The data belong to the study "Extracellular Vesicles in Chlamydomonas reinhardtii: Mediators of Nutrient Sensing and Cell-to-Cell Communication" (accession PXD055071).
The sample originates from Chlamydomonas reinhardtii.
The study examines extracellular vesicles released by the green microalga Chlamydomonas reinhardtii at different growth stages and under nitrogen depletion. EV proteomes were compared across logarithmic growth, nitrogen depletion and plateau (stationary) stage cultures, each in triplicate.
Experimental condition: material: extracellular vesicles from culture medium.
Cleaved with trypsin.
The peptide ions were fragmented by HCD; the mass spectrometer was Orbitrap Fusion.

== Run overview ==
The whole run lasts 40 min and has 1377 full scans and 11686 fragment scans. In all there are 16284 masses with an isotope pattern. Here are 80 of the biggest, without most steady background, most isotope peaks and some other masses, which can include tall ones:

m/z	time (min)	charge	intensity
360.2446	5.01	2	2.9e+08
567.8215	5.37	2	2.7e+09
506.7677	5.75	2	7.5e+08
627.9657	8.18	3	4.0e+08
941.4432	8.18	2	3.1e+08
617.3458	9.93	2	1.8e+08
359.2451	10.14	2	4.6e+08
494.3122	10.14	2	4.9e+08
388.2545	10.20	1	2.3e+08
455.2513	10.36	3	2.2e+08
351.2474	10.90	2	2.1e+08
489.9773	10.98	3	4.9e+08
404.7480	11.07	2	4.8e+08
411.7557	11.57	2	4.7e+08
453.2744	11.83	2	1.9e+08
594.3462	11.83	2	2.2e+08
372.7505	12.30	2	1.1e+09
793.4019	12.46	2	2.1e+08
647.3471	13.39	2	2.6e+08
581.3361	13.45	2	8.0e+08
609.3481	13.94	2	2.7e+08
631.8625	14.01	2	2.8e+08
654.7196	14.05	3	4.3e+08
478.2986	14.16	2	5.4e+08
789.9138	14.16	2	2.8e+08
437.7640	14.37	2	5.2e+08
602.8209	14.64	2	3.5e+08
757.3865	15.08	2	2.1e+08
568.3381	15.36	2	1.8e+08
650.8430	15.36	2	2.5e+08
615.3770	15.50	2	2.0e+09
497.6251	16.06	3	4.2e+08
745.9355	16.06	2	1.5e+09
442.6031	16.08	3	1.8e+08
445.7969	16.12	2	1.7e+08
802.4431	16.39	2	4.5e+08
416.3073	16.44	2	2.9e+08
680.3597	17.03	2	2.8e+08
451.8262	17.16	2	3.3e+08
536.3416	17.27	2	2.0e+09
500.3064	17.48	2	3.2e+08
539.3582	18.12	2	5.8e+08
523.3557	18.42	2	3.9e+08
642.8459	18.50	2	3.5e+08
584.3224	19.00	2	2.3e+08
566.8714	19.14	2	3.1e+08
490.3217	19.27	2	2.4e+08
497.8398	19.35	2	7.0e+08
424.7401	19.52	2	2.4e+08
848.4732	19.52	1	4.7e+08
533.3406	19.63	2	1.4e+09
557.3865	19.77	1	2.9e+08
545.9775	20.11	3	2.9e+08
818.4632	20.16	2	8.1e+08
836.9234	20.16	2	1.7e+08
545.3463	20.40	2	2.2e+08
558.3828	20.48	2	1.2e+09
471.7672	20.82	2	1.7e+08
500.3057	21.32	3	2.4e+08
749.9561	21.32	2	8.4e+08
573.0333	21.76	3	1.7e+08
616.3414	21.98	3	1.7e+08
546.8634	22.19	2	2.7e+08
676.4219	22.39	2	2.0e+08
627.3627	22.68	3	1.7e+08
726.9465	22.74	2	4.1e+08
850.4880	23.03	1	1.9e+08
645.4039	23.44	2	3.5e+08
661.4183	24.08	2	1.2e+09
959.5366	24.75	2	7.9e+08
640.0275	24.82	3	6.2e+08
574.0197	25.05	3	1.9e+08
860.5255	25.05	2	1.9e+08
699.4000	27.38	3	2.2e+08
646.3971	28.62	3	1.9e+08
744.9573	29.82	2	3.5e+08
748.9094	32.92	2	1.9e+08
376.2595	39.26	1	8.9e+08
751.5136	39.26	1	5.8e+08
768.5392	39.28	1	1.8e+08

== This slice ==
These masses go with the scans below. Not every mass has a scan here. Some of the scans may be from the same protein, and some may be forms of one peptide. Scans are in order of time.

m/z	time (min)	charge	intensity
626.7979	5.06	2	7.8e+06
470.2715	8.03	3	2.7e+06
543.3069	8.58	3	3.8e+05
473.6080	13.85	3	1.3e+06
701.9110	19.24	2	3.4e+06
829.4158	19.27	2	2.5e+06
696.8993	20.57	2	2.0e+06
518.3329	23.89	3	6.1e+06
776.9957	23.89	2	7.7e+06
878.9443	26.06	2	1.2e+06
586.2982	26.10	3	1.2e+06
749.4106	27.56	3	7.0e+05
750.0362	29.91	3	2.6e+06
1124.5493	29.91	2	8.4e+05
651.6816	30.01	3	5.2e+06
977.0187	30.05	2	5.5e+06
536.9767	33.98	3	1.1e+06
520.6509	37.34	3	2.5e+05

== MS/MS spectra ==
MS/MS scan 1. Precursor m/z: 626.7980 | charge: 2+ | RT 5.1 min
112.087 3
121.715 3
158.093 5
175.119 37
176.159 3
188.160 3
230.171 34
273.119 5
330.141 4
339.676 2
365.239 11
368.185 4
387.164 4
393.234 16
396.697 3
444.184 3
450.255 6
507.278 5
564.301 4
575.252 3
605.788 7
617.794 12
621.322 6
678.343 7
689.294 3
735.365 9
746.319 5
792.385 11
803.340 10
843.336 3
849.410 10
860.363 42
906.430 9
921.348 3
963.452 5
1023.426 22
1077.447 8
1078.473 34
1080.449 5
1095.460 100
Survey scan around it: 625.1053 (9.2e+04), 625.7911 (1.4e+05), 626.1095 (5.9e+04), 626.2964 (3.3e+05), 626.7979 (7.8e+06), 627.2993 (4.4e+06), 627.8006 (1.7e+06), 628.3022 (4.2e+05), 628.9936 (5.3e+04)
Match: [+229.1629]-YGGGGGGGGGGDR
Est. probability: 0.99
Assigned peaks: y1 = 175.119, y7 = 575.252, y9 = 689.294, y10 = 746.319, y11 = 803.340, y12 = 860.363, b1 = 393.234, b2 = 450.255, b3 = 507.278, b4 = 564.301, b5 = 621.322, b6 = 678.343, b7 = 735.365, b8 = 792.385, b9 = 849.410, b10 = 906.430, b11 = 963.452, b12 = 1078.473, y1-NH3 = 158.093, y2-NH3 = 273.119, y3-NH3 = 330.141, y4-NH3 = 387.164, y5-NH3 = 444.184, y12-NH3 = 843.336, a1 = 365.239, precursor-H2O^2+ = 617.794, imm R-NH3 = 112.087, cleaved tag = 230.171

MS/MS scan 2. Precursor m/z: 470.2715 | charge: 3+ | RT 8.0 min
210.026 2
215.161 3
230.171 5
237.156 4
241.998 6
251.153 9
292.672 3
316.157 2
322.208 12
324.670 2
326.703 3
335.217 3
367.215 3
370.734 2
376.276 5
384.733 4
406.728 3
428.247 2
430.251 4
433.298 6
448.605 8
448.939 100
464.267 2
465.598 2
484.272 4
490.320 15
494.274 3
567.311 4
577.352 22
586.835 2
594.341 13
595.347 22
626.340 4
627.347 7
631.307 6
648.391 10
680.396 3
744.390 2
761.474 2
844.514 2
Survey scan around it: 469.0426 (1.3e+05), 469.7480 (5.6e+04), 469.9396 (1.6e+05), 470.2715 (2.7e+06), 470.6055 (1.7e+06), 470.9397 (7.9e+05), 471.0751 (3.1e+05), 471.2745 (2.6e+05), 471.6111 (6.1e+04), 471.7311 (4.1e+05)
Match: [+229.1629]-RDM[+15.9949]IASGGK[+229.1629]
Est. probability: 0.99
Assigned peaks: y1 = 376.276, y2 = 433.298, y3 = 490.320, y4 = 577.352, y5 = 648.391, y6 = 761.474, b2^2+ = 251.153, b3^2+ = 324.670, y7-CH4SO = 844.514, b2-NH3 = 484.272, b3-NH3 = 631.307, b3-NH3^2+ = 316.157, b4-NH3 = 744.390, precursor-CH4SO^3+ = 448.939, precursor-H2O^3+ = 464.267, cleaved tag = 230.171

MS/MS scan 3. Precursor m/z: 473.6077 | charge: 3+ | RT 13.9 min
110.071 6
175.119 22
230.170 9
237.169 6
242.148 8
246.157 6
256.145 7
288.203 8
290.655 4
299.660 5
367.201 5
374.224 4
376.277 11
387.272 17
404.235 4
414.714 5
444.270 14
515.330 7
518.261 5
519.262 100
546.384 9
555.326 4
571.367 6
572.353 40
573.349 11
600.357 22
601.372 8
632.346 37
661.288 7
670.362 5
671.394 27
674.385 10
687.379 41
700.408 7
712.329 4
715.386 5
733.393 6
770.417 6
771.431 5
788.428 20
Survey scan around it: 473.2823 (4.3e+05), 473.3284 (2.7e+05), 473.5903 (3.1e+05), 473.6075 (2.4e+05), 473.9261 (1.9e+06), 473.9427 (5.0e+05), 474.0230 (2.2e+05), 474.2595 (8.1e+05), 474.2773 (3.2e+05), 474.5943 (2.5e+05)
Match: [+229.1629]-AALDAM[+15.9949]GAPK[+229.1629]
Est. probability: 0.90
Assigned peaks: y1 = 376.277, y2^2+ = 237.169, b4 = 600.357, b5 = 671.394, cleaved tag = 230.170

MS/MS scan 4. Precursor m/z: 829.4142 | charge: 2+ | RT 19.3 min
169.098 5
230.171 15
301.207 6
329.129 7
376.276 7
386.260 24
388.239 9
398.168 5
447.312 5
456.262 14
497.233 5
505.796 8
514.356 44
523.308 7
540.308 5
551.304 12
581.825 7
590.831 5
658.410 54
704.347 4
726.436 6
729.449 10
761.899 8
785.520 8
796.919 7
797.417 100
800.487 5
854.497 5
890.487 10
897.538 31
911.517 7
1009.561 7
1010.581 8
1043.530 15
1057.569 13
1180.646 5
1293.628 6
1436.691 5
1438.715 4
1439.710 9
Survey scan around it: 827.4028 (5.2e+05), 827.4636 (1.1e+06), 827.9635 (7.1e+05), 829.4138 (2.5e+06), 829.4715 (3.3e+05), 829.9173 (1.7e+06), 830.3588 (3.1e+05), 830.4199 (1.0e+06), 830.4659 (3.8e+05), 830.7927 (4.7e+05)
Match: [+229.1629]-ASYPIEFM[+15.9949]NNAR
Est. probability: 0.90
Assigned peaks: b1 = 301.207, b2 = 388.239, b3 = 551.304, b6 = 890.487, y6-CH4SO = 704.347, y8-NH3^2+ = 497.233, y9-CH4SO = 1043.530, y11-CH4SO = 1293.628, a3 = 523.308, precursor-CH4SO^2+ = 797.417, cleaved tag = 230.171

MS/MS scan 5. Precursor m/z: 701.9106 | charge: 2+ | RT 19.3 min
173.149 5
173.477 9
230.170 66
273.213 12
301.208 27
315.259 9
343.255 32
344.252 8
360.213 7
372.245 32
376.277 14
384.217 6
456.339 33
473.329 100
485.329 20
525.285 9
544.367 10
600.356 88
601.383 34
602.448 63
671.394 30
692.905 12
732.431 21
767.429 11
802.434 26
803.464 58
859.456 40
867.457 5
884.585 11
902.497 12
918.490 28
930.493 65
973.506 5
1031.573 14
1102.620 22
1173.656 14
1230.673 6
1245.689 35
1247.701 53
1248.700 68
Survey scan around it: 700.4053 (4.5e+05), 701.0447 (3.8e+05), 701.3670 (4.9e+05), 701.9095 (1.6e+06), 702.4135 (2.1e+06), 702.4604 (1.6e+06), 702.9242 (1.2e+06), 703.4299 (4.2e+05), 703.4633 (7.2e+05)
Compared with scan 3, the neutral mass is about 15.99 Da lighter. Recurring here: that scan's b4, b5 and y1.
Match: [+229.1629]-AALDAMGAPK[+229.1629]
Est. probability: 0.99
Assigned peaks: y1 = 376.277, y2 = 473.329, y3 = 544.367, y4 = 601.383, y5 = 732.431, y6 = 803.464, y7 = 918.490, y8 = 1031.573, y9 = 1102.620, b1 = 301.208, b2 = 372.245, b3 = 485.329, b4 = 600.356, b5 = 671.394, b6 = 802.434, b7 = 859.456, b8 = 930.493, a1 = 273.213, a2 = 344.252, a8 = 902.497, precursor-H2O^2+ = 692.905, cleaved tag = 230.170

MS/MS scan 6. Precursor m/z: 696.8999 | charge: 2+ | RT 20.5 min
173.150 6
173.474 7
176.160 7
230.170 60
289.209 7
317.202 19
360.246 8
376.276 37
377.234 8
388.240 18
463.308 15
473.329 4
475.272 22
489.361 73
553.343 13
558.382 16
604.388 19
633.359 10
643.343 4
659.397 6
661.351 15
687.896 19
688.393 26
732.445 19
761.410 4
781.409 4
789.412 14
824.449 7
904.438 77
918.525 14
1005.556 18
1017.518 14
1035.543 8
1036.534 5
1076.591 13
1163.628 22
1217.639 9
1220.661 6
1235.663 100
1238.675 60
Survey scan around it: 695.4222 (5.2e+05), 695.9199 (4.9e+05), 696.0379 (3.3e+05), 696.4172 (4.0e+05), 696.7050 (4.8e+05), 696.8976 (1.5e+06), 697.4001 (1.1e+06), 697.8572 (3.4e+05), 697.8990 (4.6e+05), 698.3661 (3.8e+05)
Match: [+229.1629]-SASWQDLK[+229.1629]
Est. probability: 0.99
Assigned peaks: y1 = 376.276, y2 = 489.361, y3 = 604.388, y4 = 732.445, y5 = 918.525, y6 = 1005.556, y7 = 1076.591, b1 = 317.202, b2 = 388.240, b3 = 475.272, b4 = 661.351, b5 = 789.412, b6 = 904.438, b7 = 1017.518, b4-H2O = 643.343, a1 = 289.209, a2 = 360.246, a4 = 633.359, a5 = 761.410, precursor-H2O^2+ = 687.896, cleaved tag = 230.170, precursor-H2O^2+ iso1 = 688.393

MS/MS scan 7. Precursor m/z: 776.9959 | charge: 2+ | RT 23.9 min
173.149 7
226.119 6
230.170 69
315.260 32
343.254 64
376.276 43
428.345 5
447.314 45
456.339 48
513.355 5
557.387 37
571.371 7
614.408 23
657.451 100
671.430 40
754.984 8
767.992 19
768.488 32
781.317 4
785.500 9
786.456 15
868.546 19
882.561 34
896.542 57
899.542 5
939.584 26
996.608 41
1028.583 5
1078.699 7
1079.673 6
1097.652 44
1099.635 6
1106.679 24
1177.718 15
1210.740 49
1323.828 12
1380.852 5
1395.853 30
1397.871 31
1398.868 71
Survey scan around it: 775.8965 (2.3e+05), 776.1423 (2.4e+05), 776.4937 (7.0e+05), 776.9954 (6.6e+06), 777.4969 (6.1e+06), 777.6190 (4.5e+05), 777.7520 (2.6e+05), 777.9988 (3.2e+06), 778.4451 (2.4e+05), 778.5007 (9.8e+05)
Match: [+229.1629]-ILTGGPQPIAK[+229.1629]
Est. probability: 0.99
Assigned peaks: y1 = 376.276, y2 = 447.314, y4 = 657.451, y6 = 882.561, y7 = 939.584, y8 = 996.608, y9 = 1097.652, y10 = 1210.740, b1 = 343.254, b2 = 456.339, b3 = 557.387, b4 = 614.408, b5 = 671.430, b6 = 768.488, b7 = 896.542, b9 = 1106.679, b10 = 1177.718, a1 = 315.260, a2 = 428.345, a7 = 868.546, precursor-H2O^2+ = 767.992, internal-PQ = 226.119, cleaved tag = 230.170

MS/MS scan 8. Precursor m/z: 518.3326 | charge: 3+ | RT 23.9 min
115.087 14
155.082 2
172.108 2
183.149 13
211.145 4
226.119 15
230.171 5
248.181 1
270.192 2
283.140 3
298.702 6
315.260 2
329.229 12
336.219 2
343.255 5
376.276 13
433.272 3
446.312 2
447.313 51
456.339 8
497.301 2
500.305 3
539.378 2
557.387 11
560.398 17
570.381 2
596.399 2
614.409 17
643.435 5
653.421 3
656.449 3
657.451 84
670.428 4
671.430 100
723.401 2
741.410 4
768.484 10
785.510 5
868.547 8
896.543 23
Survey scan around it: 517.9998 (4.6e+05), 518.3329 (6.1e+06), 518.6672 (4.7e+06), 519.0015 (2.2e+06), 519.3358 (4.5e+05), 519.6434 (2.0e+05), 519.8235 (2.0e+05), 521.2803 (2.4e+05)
The same neutral mass as scan 7, in a different charge state and at about the same time. Recurring here: scan 7's b3, b4, b5, b6, b7, y1, y2 and y4.
Match: [+229.1629]-ILTGGPQPIAK[+229.1629]
Est. probability: 0.99
Assigned peaks: y1 = 376.276, y2 = 447.313, y3 = 560.398, y4 = 657.451, y4^2+ = 329.229, y5 = 785.510, b1 = 343.255, b2 = 456.339, b3 = 557.387, b4 = 614.409, b5 = 671.430, b6 = 768.484, b7 = 896.543, y6-NH3^2+ = 433.272, b3-H2O = 539.378, b4-H2O = 596.399, b5-H2O = 653.421, a1 = 315.260, a5 = 643.435, a7 = 868.547, internal-GP = 155.082, internal-PI-CO = 183.149, internal-PI = 211.145, internal-PQ = 226.119, internal-GPQ = 283.140, cleaved tag = 230.171

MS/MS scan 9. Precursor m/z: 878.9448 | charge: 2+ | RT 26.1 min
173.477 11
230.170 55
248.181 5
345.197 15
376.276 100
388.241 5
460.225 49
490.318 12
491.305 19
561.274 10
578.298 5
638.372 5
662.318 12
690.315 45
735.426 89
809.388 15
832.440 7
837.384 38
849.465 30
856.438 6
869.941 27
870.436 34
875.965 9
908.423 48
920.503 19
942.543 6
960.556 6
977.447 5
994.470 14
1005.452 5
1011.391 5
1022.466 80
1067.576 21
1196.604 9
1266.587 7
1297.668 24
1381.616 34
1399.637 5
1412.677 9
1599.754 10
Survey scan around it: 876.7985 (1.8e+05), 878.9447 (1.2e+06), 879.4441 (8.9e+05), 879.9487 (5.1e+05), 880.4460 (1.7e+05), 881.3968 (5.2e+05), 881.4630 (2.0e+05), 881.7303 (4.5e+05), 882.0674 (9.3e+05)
Match: [+229.1629]-DDTEFANPFDK[+229.1629]
Est. probability: 0.99
Assigned peaks: y1 = 376.276, y2 = 491.305, y3 = 638.372, y4 = 735.426, y5 = 849.465, y6 = 920.503, y7 = 1067.576, y8 = 1196.604, y9 = 1297.668, y10 = 1412.677, b1 = 345.197, b2 = 460.225, b3 = 561.274, b4 = 690.315, b5 = 837.384, b6 = 908.423, b7 = 1022.466, b9 = 1266.587, b10 = 1381.616, y5-NH3 = 832.440, a4 = 662.318, a5 = 809.388, a7 = 994.470, precursor-H2O^2+ = 869.941, precursor-NH3^2+ = 870.436, cleaved tag = 230.170

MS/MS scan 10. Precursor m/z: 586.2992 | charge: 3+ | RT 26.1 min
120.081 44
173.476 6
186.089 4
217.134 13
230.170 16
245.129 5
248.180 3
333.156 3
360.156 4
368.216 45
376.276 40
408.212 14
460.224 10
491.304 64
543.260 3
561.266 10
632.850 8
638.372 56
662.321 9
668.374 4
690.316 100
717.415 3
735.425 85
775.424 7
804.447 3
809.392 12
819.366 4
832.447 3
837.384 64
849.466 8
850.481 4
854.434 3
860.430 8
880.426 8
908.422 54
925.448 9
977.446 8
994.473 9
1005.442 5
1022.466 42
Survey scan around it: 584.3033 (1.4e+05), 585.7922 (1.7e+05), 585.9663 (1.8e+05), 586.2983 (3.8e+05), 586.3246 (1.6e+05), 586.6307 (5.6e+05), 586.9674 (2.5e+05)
Same neutral mass as scan 9, at another charge and at about the same time. The peaks in common include scan 9's b5, b6, b7, y1, y2, y3, y4 and y5.
Match: [+229.1629]-DDTEFANPFDK[+229.1629]
Est. probability: 0.99
Assigned peaks: y1 = 376.276, y2 = 491.304, y3 = 638.372, y4 = 735.425, y4^2+ = 368.216, y5 = 849.466, b2 = 460.224, b4 = 690.316, b5 = 837.384, b6 = 908.422, b7 = 1022.466, y4-H2O = 717.415, y5-NH3 = 832.447, b3-H2O = 543.260, b5-H2O = 819.366, b7-NH3 = 1005.442, a4 = 662.321, a5 = 809.392, a6 = 880.426, a7 = 994.473, internal-AN = 186.089, internal-PF-CO = 217.134, internal-PF = 245.129, internal-FAN = 333.156, internal-PFD = 360.156, imm F = 120.081, cleaved tag = 230.170

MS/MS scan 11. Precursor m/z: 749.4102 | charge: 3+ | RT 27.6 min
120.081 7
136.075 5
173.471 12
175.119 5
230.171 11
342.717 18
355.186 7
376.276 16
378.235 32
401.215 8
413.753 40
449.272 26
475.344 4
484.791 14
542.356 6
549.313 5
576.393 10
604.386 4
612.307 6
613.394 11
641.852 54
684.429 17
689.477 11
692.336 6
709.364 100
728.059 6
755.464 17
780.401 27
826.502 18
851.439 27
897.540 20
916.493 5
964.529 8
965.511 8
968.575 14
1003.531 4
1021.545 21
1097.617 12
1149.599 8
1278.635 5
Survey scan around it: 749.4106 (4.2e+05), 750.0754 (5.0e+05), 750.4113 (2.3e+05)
Match: [+229.1629]-AAVAAAAAAAEQGLAAPPNPER
Est. probability: 0.99
Assigned peaks: y1 = 175.119, y3 = 401.215, y5 = 612.307, y6 = 709.364, y6^2+ = 355.186, y7 = 780.401, y8 = 851.439, y9 = 964.529, y10 = 1021.545, y11 = 1149.599, y12 = 1278.635, b4 = 542.356, b5 = 613.394, b6 = 684.429, b7 = 755.464, b8 = 826.502, b9 = 897.540, b10 = 968.575, b11 = 1097.617, y6-NH3 = 692.336, y10-H2O = 1003.531, cleaved tag = 230.171

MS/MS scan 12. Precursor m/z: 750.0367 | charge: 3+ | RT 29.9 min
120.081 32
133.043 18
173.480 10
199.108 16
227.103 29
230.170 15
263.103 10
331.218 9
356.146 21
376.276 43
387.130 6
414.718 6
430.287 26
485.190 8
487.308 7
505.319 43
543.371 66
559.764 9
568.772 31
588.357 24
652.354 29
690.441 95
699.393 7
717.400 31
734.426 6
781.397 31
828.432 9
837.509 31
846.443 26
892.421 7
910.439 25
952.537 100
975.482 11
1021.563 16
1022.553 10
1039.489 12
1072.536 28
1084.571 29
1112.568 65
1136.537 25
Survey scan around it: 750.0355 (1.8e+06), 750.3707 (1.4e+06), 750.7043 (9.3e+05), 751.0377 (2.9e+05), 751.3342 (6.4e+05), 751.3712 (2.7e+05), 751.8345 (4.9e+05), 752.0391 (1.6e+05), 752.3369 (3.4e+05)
Match: [+229.1629]-TVLFFDC[+57.0215]PEEEM[+15.9949]EK[+229.1629]
Est. probability: 0.99
Assigned peaks: y1 = 376.276, y2 = 505.319, y3 = 652.354, y4 = 781.397, y5 = 910.439, y6 = 1039.489, y7 = 1136.537, y7^2+ = 568.772, b1 = 331.218, b2 = 430.287, b3 = 543.371, b4 = 690.441, b5 = 837.509, b6 = 952.537, b7 = 1112.568, y2-H2O = 487.308, y3-CH4SO = 588.357, y4-CH4SO = 717.400, y5-CH4SO = 846.443, y6-CH4SO = 975.482, y7-CH4SO = 1072.536, y7-H2O^2+ = 559.764, a7 = 1084.571, internal-PE-CO = 199.108, internal-PE = 227.103, internal-FD = 263.103, internal-PEE = 356.146, internal-PEEE = 485.190, imm F = 120.081, imm C(cam) = 133.043, cleaved tag = 230.170

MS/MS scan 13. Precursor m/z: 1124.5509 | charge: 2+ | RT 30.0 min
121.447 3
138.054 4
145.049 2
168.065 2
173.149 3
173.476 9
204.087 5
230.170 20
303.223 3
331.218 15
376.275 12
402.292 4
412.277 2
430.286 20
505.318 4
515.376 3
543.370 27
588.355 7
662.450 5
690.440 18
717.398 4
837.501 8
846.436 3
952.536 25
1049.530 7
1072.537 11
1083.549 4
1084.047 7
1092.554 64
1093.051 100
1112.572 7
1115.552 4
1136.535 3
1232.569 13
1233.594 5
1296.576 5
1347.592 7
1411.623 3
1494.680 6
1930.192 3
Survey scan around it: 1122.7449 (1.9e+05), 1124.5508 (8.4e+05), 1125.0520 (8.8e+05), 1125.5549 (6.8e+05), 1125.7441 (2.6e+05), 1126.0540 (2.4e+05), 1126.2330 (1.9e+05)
The same neutral mass as scan 12, at another charge and at about the same time. Recurring here: that scan's b3, b4, b5, b6, b7, y1, y2 and y7.
Match: [+229.1629]-TVLFFDC[+57.0215]PEEEM[+15.9949]EK[+229.1629]
Est. probability: 0.99
Assigned peaks: y1 = 376.275, y2 = 505.318, y7 = 1136.535, y8 = 1296.576, b1 = 331.218, b2 = 430.286, b3 = 543.370, b4 = 690.440, b5 = 837.501, b6 = 952.536, b7 = 1112.572, y3-CH4SO = 588.355, y4-CH4SO = 717.398, y5-CH4SO = 846.436, y7-CH4SO = 1072.537, y8-CH4SO = 1232.569, y9-CH4SO = 1347.592, b2-H2O = 412.277, a1 = 303.223, a2 = 402.292, a3 = 515.376, precursor-CH4SO^2+ = 1092.554, precursor-H2O^2+ = 1115.552, cleaved tag = 230.170, precursor-CH4SO^2+ iso1 = 1093.051

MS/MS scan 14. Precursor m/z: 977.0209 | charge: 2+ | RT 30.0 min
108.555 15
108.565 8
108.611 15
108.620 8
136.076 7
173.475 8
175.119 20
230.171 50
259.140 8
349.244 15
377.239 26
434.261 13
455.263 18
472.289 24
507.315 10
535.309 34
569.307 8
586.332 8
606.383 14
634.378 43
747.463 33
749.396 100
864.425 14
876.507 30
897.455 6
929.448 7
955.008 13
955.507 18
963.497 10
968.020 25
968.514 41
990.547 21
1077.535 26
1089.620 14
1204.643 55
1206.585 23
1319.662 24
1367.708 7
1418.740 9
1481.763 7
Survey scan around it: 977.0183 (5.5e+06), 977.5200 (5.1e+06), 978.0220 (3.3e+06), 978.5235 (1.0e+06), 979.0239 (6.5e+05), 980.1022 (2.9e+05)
Match: [+229.1629]-FGTVLENVDYNPVTR
Est. probability: 0.99
Assigned peaks: y1 = 175.119, y4 = 472.289, y5 = 586.332, y6 = 749.396, y7 = 864.425, y8 = 963.497, y9 = 1077.535, y10 = 1206.585, y11 = 1319.662, y12 = 1418.740, b1 = 377.239, b2 = 434.261, b3 = 535.309, b4 = 634.378, b5 = 747.463, b6 = 876.507, b7 = 990.547, b8 = 1089.620, b9 = 1204.643, b10 = 1367.708, b11 = 1481.763, y2-NH3 = 259.140, y4-NH3 = 455.263, y5-NH3 = 569.307, a1 = 349.244, a3 = 507.315, a4 = 606.383, precursor-H2O^2+ = 968.020, precursor-NH3^2+ = 968.514, imm Y = 136.076, cleaved tag = 230.171

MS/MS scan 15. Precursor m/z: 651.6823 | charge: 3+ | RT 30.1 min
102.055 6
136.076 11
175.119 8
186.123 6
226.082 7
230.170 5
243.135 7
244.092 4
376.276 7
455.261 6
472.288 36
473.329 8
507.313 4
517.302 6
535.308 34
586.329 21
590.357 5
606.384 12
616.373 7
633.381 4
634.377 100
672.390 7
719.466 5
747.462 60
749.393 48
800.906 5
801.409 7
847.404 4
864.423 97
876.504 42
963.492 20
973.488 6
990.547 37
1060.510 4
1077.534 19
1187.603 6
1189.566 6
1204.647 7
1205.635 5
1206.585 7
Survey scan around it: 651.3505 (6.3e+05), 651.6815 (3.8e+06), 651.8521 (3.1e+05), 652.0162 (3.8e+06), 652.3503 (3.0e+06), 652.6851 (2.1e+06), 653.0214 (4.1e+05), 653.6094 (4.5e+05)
The same neutral mass as scan 14, in a different charge state and at about the same time. Shared peaks include scan 14's y1, y4, y5, y6, y7, y8, y9 and y10.
Match: [+229.1629]-FGTVLENVDYNPVTR
Est. probability: 0.99
Assigned peaks: y1 = 175.119, y4 = 472.288, y5 = 586.329, y6 = 749.393, y7 = 864.423, y8 = 963.492, y9 = 1077.534, y10 = 1206.585, b3 = 535.308, b4 = 634.377, b5 = 747.462, b6 = 876.504, b7 = 990.547, b9 = 1204.647, y4-NH3 = 455.261, y7-NH3 = 847.404, y9-NH3 = 1060.510, b3-H2O = 517.302, b4-H2O = 616.373, a3 = 507.313, a4 = 606.384, a5 = 719.466, internal-EN-H2O = 226.082, internal-LE = 243.135, internal-EN = 244.092, imm E = 102.055, imm Y = 136.076, cleaved tag = 230.170

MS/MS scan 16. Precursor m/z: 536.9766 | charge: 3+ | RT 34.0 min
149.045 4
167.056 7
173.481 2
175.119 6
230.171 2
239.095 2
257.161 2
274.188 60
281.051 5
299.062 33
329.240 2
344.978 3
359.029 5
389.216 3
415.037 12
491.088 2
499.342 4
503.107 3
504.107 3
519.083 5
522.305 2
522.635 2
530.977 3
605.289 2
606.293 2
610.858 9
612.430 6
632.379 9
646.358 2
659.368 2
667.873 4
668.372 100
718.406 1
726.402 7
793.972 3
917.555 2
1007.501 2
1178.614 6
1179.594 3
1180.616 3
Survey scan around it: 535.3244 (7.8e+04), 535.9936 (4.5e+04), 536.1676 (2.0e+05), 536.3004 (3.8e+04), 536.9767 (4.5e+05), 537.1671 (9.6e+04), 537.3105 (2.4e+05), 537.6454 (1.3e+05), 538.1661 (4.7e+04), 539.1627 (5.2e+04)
Match: no confident match

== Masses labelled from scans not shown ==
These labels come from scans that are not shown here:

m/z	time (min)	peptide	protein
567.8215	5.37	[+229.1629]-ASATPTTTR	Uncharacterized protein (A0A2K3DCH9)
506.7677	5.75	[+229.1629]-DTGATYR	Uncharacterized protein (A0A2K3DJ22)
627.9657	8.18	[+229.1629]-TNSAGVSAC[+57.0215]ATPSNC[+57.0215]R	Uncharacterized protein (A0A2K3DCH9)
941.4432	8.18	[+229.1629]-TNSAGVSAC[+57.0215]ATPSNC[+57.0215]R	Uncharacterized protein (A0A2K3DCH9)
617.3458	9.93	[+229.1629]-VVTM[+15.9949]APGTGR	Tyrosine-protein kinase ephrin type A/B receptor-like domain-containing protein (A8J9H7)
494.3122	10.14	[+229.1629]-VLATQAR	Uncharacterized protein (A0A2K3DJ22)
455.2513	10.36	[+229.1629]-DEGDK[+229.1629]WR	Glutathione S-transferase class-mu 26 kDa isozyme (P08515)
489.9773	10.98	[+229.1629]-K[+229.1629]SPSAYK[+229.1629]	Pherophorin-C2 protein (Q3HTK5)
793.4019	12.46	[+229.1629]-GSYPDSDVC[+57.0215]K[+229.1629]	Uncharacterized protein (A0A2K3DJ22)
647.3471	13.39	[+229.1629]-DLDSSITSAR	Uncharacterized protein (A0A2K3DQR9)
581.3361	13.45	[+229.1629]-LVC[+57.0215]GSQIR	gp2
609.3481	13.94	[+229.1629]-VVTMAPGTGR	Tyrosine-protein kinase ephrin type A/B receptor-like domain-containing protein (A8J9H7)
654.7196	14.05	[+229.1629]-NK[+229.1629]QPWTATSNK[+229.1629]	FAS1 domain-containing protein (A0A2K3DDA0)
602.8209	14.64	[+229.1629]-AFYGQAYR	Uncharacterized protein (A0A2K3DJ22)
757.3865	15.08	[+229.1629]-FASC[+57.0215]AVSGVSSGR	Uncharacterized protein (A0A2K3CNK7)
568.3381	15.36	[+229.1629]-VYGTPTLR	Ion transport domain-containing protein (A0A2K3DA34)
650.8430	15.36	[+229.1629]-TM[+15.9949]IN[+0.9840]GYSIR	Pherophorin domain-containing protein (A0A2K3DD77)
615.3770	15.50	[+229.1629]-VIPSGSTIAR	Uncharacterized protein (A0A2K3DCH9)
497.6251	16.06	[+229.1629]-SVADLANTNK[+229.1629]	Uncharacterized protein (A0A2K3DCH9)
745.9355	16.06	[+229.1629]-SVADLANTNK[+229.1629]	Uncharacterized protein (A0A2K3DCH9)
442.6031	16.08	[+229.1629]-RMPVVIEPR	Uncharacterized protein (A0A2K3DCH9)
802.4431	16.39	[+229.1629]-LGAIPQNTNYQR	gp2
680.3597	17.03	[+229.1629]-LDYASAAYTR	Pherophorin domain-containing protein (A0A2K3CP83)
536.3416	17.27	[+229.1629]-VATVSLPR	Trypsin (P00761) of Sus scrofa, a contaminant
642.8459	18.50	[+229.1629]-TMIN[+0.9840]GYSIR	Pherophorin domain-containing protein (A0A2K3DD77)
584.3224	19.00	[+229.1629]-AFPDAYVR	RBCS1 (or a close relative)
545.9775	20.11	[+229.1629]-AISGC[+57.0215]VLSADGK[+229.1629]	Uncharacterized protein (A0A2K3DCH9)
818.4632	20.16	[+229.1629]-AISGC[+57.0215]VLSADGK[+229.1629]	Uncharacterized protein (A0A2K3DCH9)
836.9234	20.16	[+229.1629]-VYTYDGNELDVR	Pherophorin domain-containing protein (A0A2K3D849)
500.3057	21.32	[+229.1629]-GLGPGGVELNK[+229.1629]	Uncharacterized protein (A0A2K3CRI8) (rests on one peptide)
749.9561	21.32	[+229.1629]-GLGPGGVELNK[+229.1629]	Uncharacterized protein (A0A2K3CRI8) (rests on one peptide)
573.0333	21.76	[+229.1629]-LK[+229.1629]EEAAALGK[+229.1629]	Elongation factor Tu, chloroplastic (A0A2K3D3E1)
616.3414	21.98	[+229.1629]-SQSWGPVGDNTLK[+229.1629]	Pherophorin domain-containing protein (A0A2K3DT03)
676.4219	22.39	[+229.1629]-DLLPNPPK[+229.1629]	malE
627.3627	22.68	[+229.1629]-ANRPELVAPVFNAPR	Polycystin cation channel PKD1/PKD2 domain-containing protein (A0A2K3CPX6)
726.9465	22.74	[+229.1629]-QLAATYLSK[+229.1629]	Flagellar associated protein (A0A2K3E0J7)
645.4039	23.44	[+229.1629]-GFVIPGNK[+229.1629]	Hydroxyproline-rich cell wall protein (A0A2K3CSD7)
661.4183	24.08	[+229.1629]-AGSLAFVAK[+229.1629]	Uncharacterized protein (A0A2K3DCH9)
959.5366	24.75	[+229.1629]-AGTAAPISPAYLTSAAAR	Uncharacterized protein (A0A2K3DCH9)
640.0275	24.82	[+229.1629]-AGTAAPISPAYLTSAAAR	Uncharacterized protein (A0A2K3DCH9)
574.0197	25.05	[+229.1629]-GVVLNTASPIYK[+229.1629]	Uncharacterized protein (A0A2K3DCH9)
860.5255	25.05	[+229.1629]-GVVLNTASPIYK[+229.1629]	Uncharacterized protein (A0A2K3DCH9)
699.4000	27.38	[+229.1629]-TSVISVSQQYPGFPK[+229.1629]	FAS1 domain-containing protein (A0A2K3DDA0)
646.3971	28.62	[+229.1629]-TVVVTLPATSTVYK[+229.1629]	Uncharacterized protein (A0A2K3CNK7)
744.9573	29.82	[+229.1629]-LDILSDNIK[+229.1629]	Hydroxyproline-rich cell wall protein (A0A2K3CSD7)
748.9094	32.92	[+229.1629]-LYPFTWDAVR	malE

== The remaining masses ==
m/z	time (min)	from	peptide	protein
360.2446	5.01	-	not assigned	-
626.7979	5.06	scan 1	[+229.1629]-YGGGGGGGGGGDR	RRM domain-containing protein (A8J8W6)
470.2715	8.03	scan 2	[+229.1629]-RDM[+15.9949]IASGGK[+229.1629]	adenylate kinase (A0A2K3E6L7)
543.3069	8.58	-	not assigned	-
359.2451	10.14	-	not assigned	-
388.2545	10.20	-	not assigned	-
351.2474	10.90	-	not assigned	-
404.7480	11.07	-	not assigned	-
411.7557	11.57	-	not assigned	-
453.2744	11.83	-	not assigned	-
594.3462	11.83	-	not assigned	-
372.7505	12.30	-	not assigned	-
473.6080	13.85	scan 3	[+229.1629]-AALDAM[+15.9949]GAPK[+229.1629]	adenylate kinase (A0A2K3E6L7)
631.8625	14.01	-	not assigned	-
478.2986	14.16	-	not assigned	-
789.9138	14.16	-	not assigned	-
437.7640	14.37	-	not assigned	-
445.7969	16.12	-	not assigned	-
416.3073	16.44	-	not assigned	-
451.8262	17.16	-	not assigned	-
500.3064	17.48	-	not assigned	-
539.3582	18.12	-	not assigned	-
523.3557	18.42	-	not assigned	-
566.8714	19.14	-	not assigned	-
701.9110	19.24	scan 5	[+229.1629]-AALDAMGAPK[+229.1629]	adenylate kinase (A0A2K3E6L7)
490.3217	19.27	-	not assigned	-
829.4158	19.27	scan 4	[+229.1629]-ASYPIEFM[+15.9949]NNAR	phosphoenolpyruvate carboxykinase (ATP) (A8J0N7)
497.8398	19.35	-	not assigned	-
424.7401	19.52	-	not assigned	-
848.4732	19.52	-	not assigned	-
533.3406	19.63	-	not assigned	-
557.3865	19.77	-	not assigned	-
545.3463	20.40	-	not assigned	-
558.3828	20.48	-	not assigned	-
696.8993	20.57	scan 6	[+229.1629]-SASWQDLK[+229.1629]	RRM domain-containing protein (A8J8W6)
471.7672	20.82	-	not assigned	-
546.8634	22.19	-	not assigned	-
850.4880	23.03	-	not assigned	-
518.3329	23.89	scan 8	[+229.1629]-ILTGGPQPIAK[+229.1629]	phosphoenolpyruvate carboxykinase (ATP) (A8J0N7)
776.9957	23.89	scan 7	[+229.1629]-ILTGGPQPIAK[+229.1629]	phosphoenolpyruvate carboxykinase (ATP) (A8J0N7)
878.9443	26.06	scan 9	[+229.1629]-DDTEFANPFDK[+229.1629]	RRM domain-containing protein (A8J8W6)
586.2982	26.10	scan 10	[+229.1629]-DDTEFANPFDK[+229.1629]	RRM domain-containing protein (A8J8W6)
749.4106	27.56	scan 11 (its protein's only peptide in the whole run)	[+229.1629]-AAVAAAAAAAEQGLAAPPNPER	RSP1 (rests on one peptide)
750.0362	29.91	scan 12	[+229.1629]-TVLFFDC[+57.0215]PEEEM[+15.9949]EK[+229.1629]	adenylate kinase (A0A2K3E6L7)
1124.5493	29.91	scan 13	[+229.1629]-TVLFFDC[+57.0215]PEEEM[+15.9949]EK[+229.1629]	adenylate kinase (A0A2K3E6L7)
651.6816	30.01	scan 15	[+229.1629]-FGTVLENVDYNPVTR	phosphoenolpyruvate carboxykinase (ATP) (A8J0N7)
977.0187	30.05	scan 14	[+229.1629]-FGTVLENVDYNPVTR	phosphoenolpyruvate carboxykinase (ATP) (A8J0N7)
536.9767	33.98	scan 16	not assigned	-
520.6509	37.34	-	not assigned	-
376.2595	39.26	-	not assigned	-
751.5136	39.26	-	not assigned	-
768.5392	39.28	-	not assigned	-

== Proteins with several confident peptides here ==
- Scans 1, 6, 9 and 10: 3 peptides of RRM domain-containing protein (CHLRE_06g278239v5, A8J8W6). These scans cover residues 19-31, 143-150 and 192-202 of its 320 residues.
- Scans 2, 3, 5, 12 and 13: 3 peptides of adenylate kinase (CHLRE_01g029750v5, A0A2K3E6L7). These scans cover residues 131-139, 165-178 and 1117-1126 of its 1747 residues.
- Scans 4, 7, 8, 14 and 15: 3 peptides of phosphoenolpyruvate carboxykinase (ATP) (CHLRE_02g141400v5, A8J0N7). These scans cover residues 349-363, 378-389 and 586-596 of its 610 residues.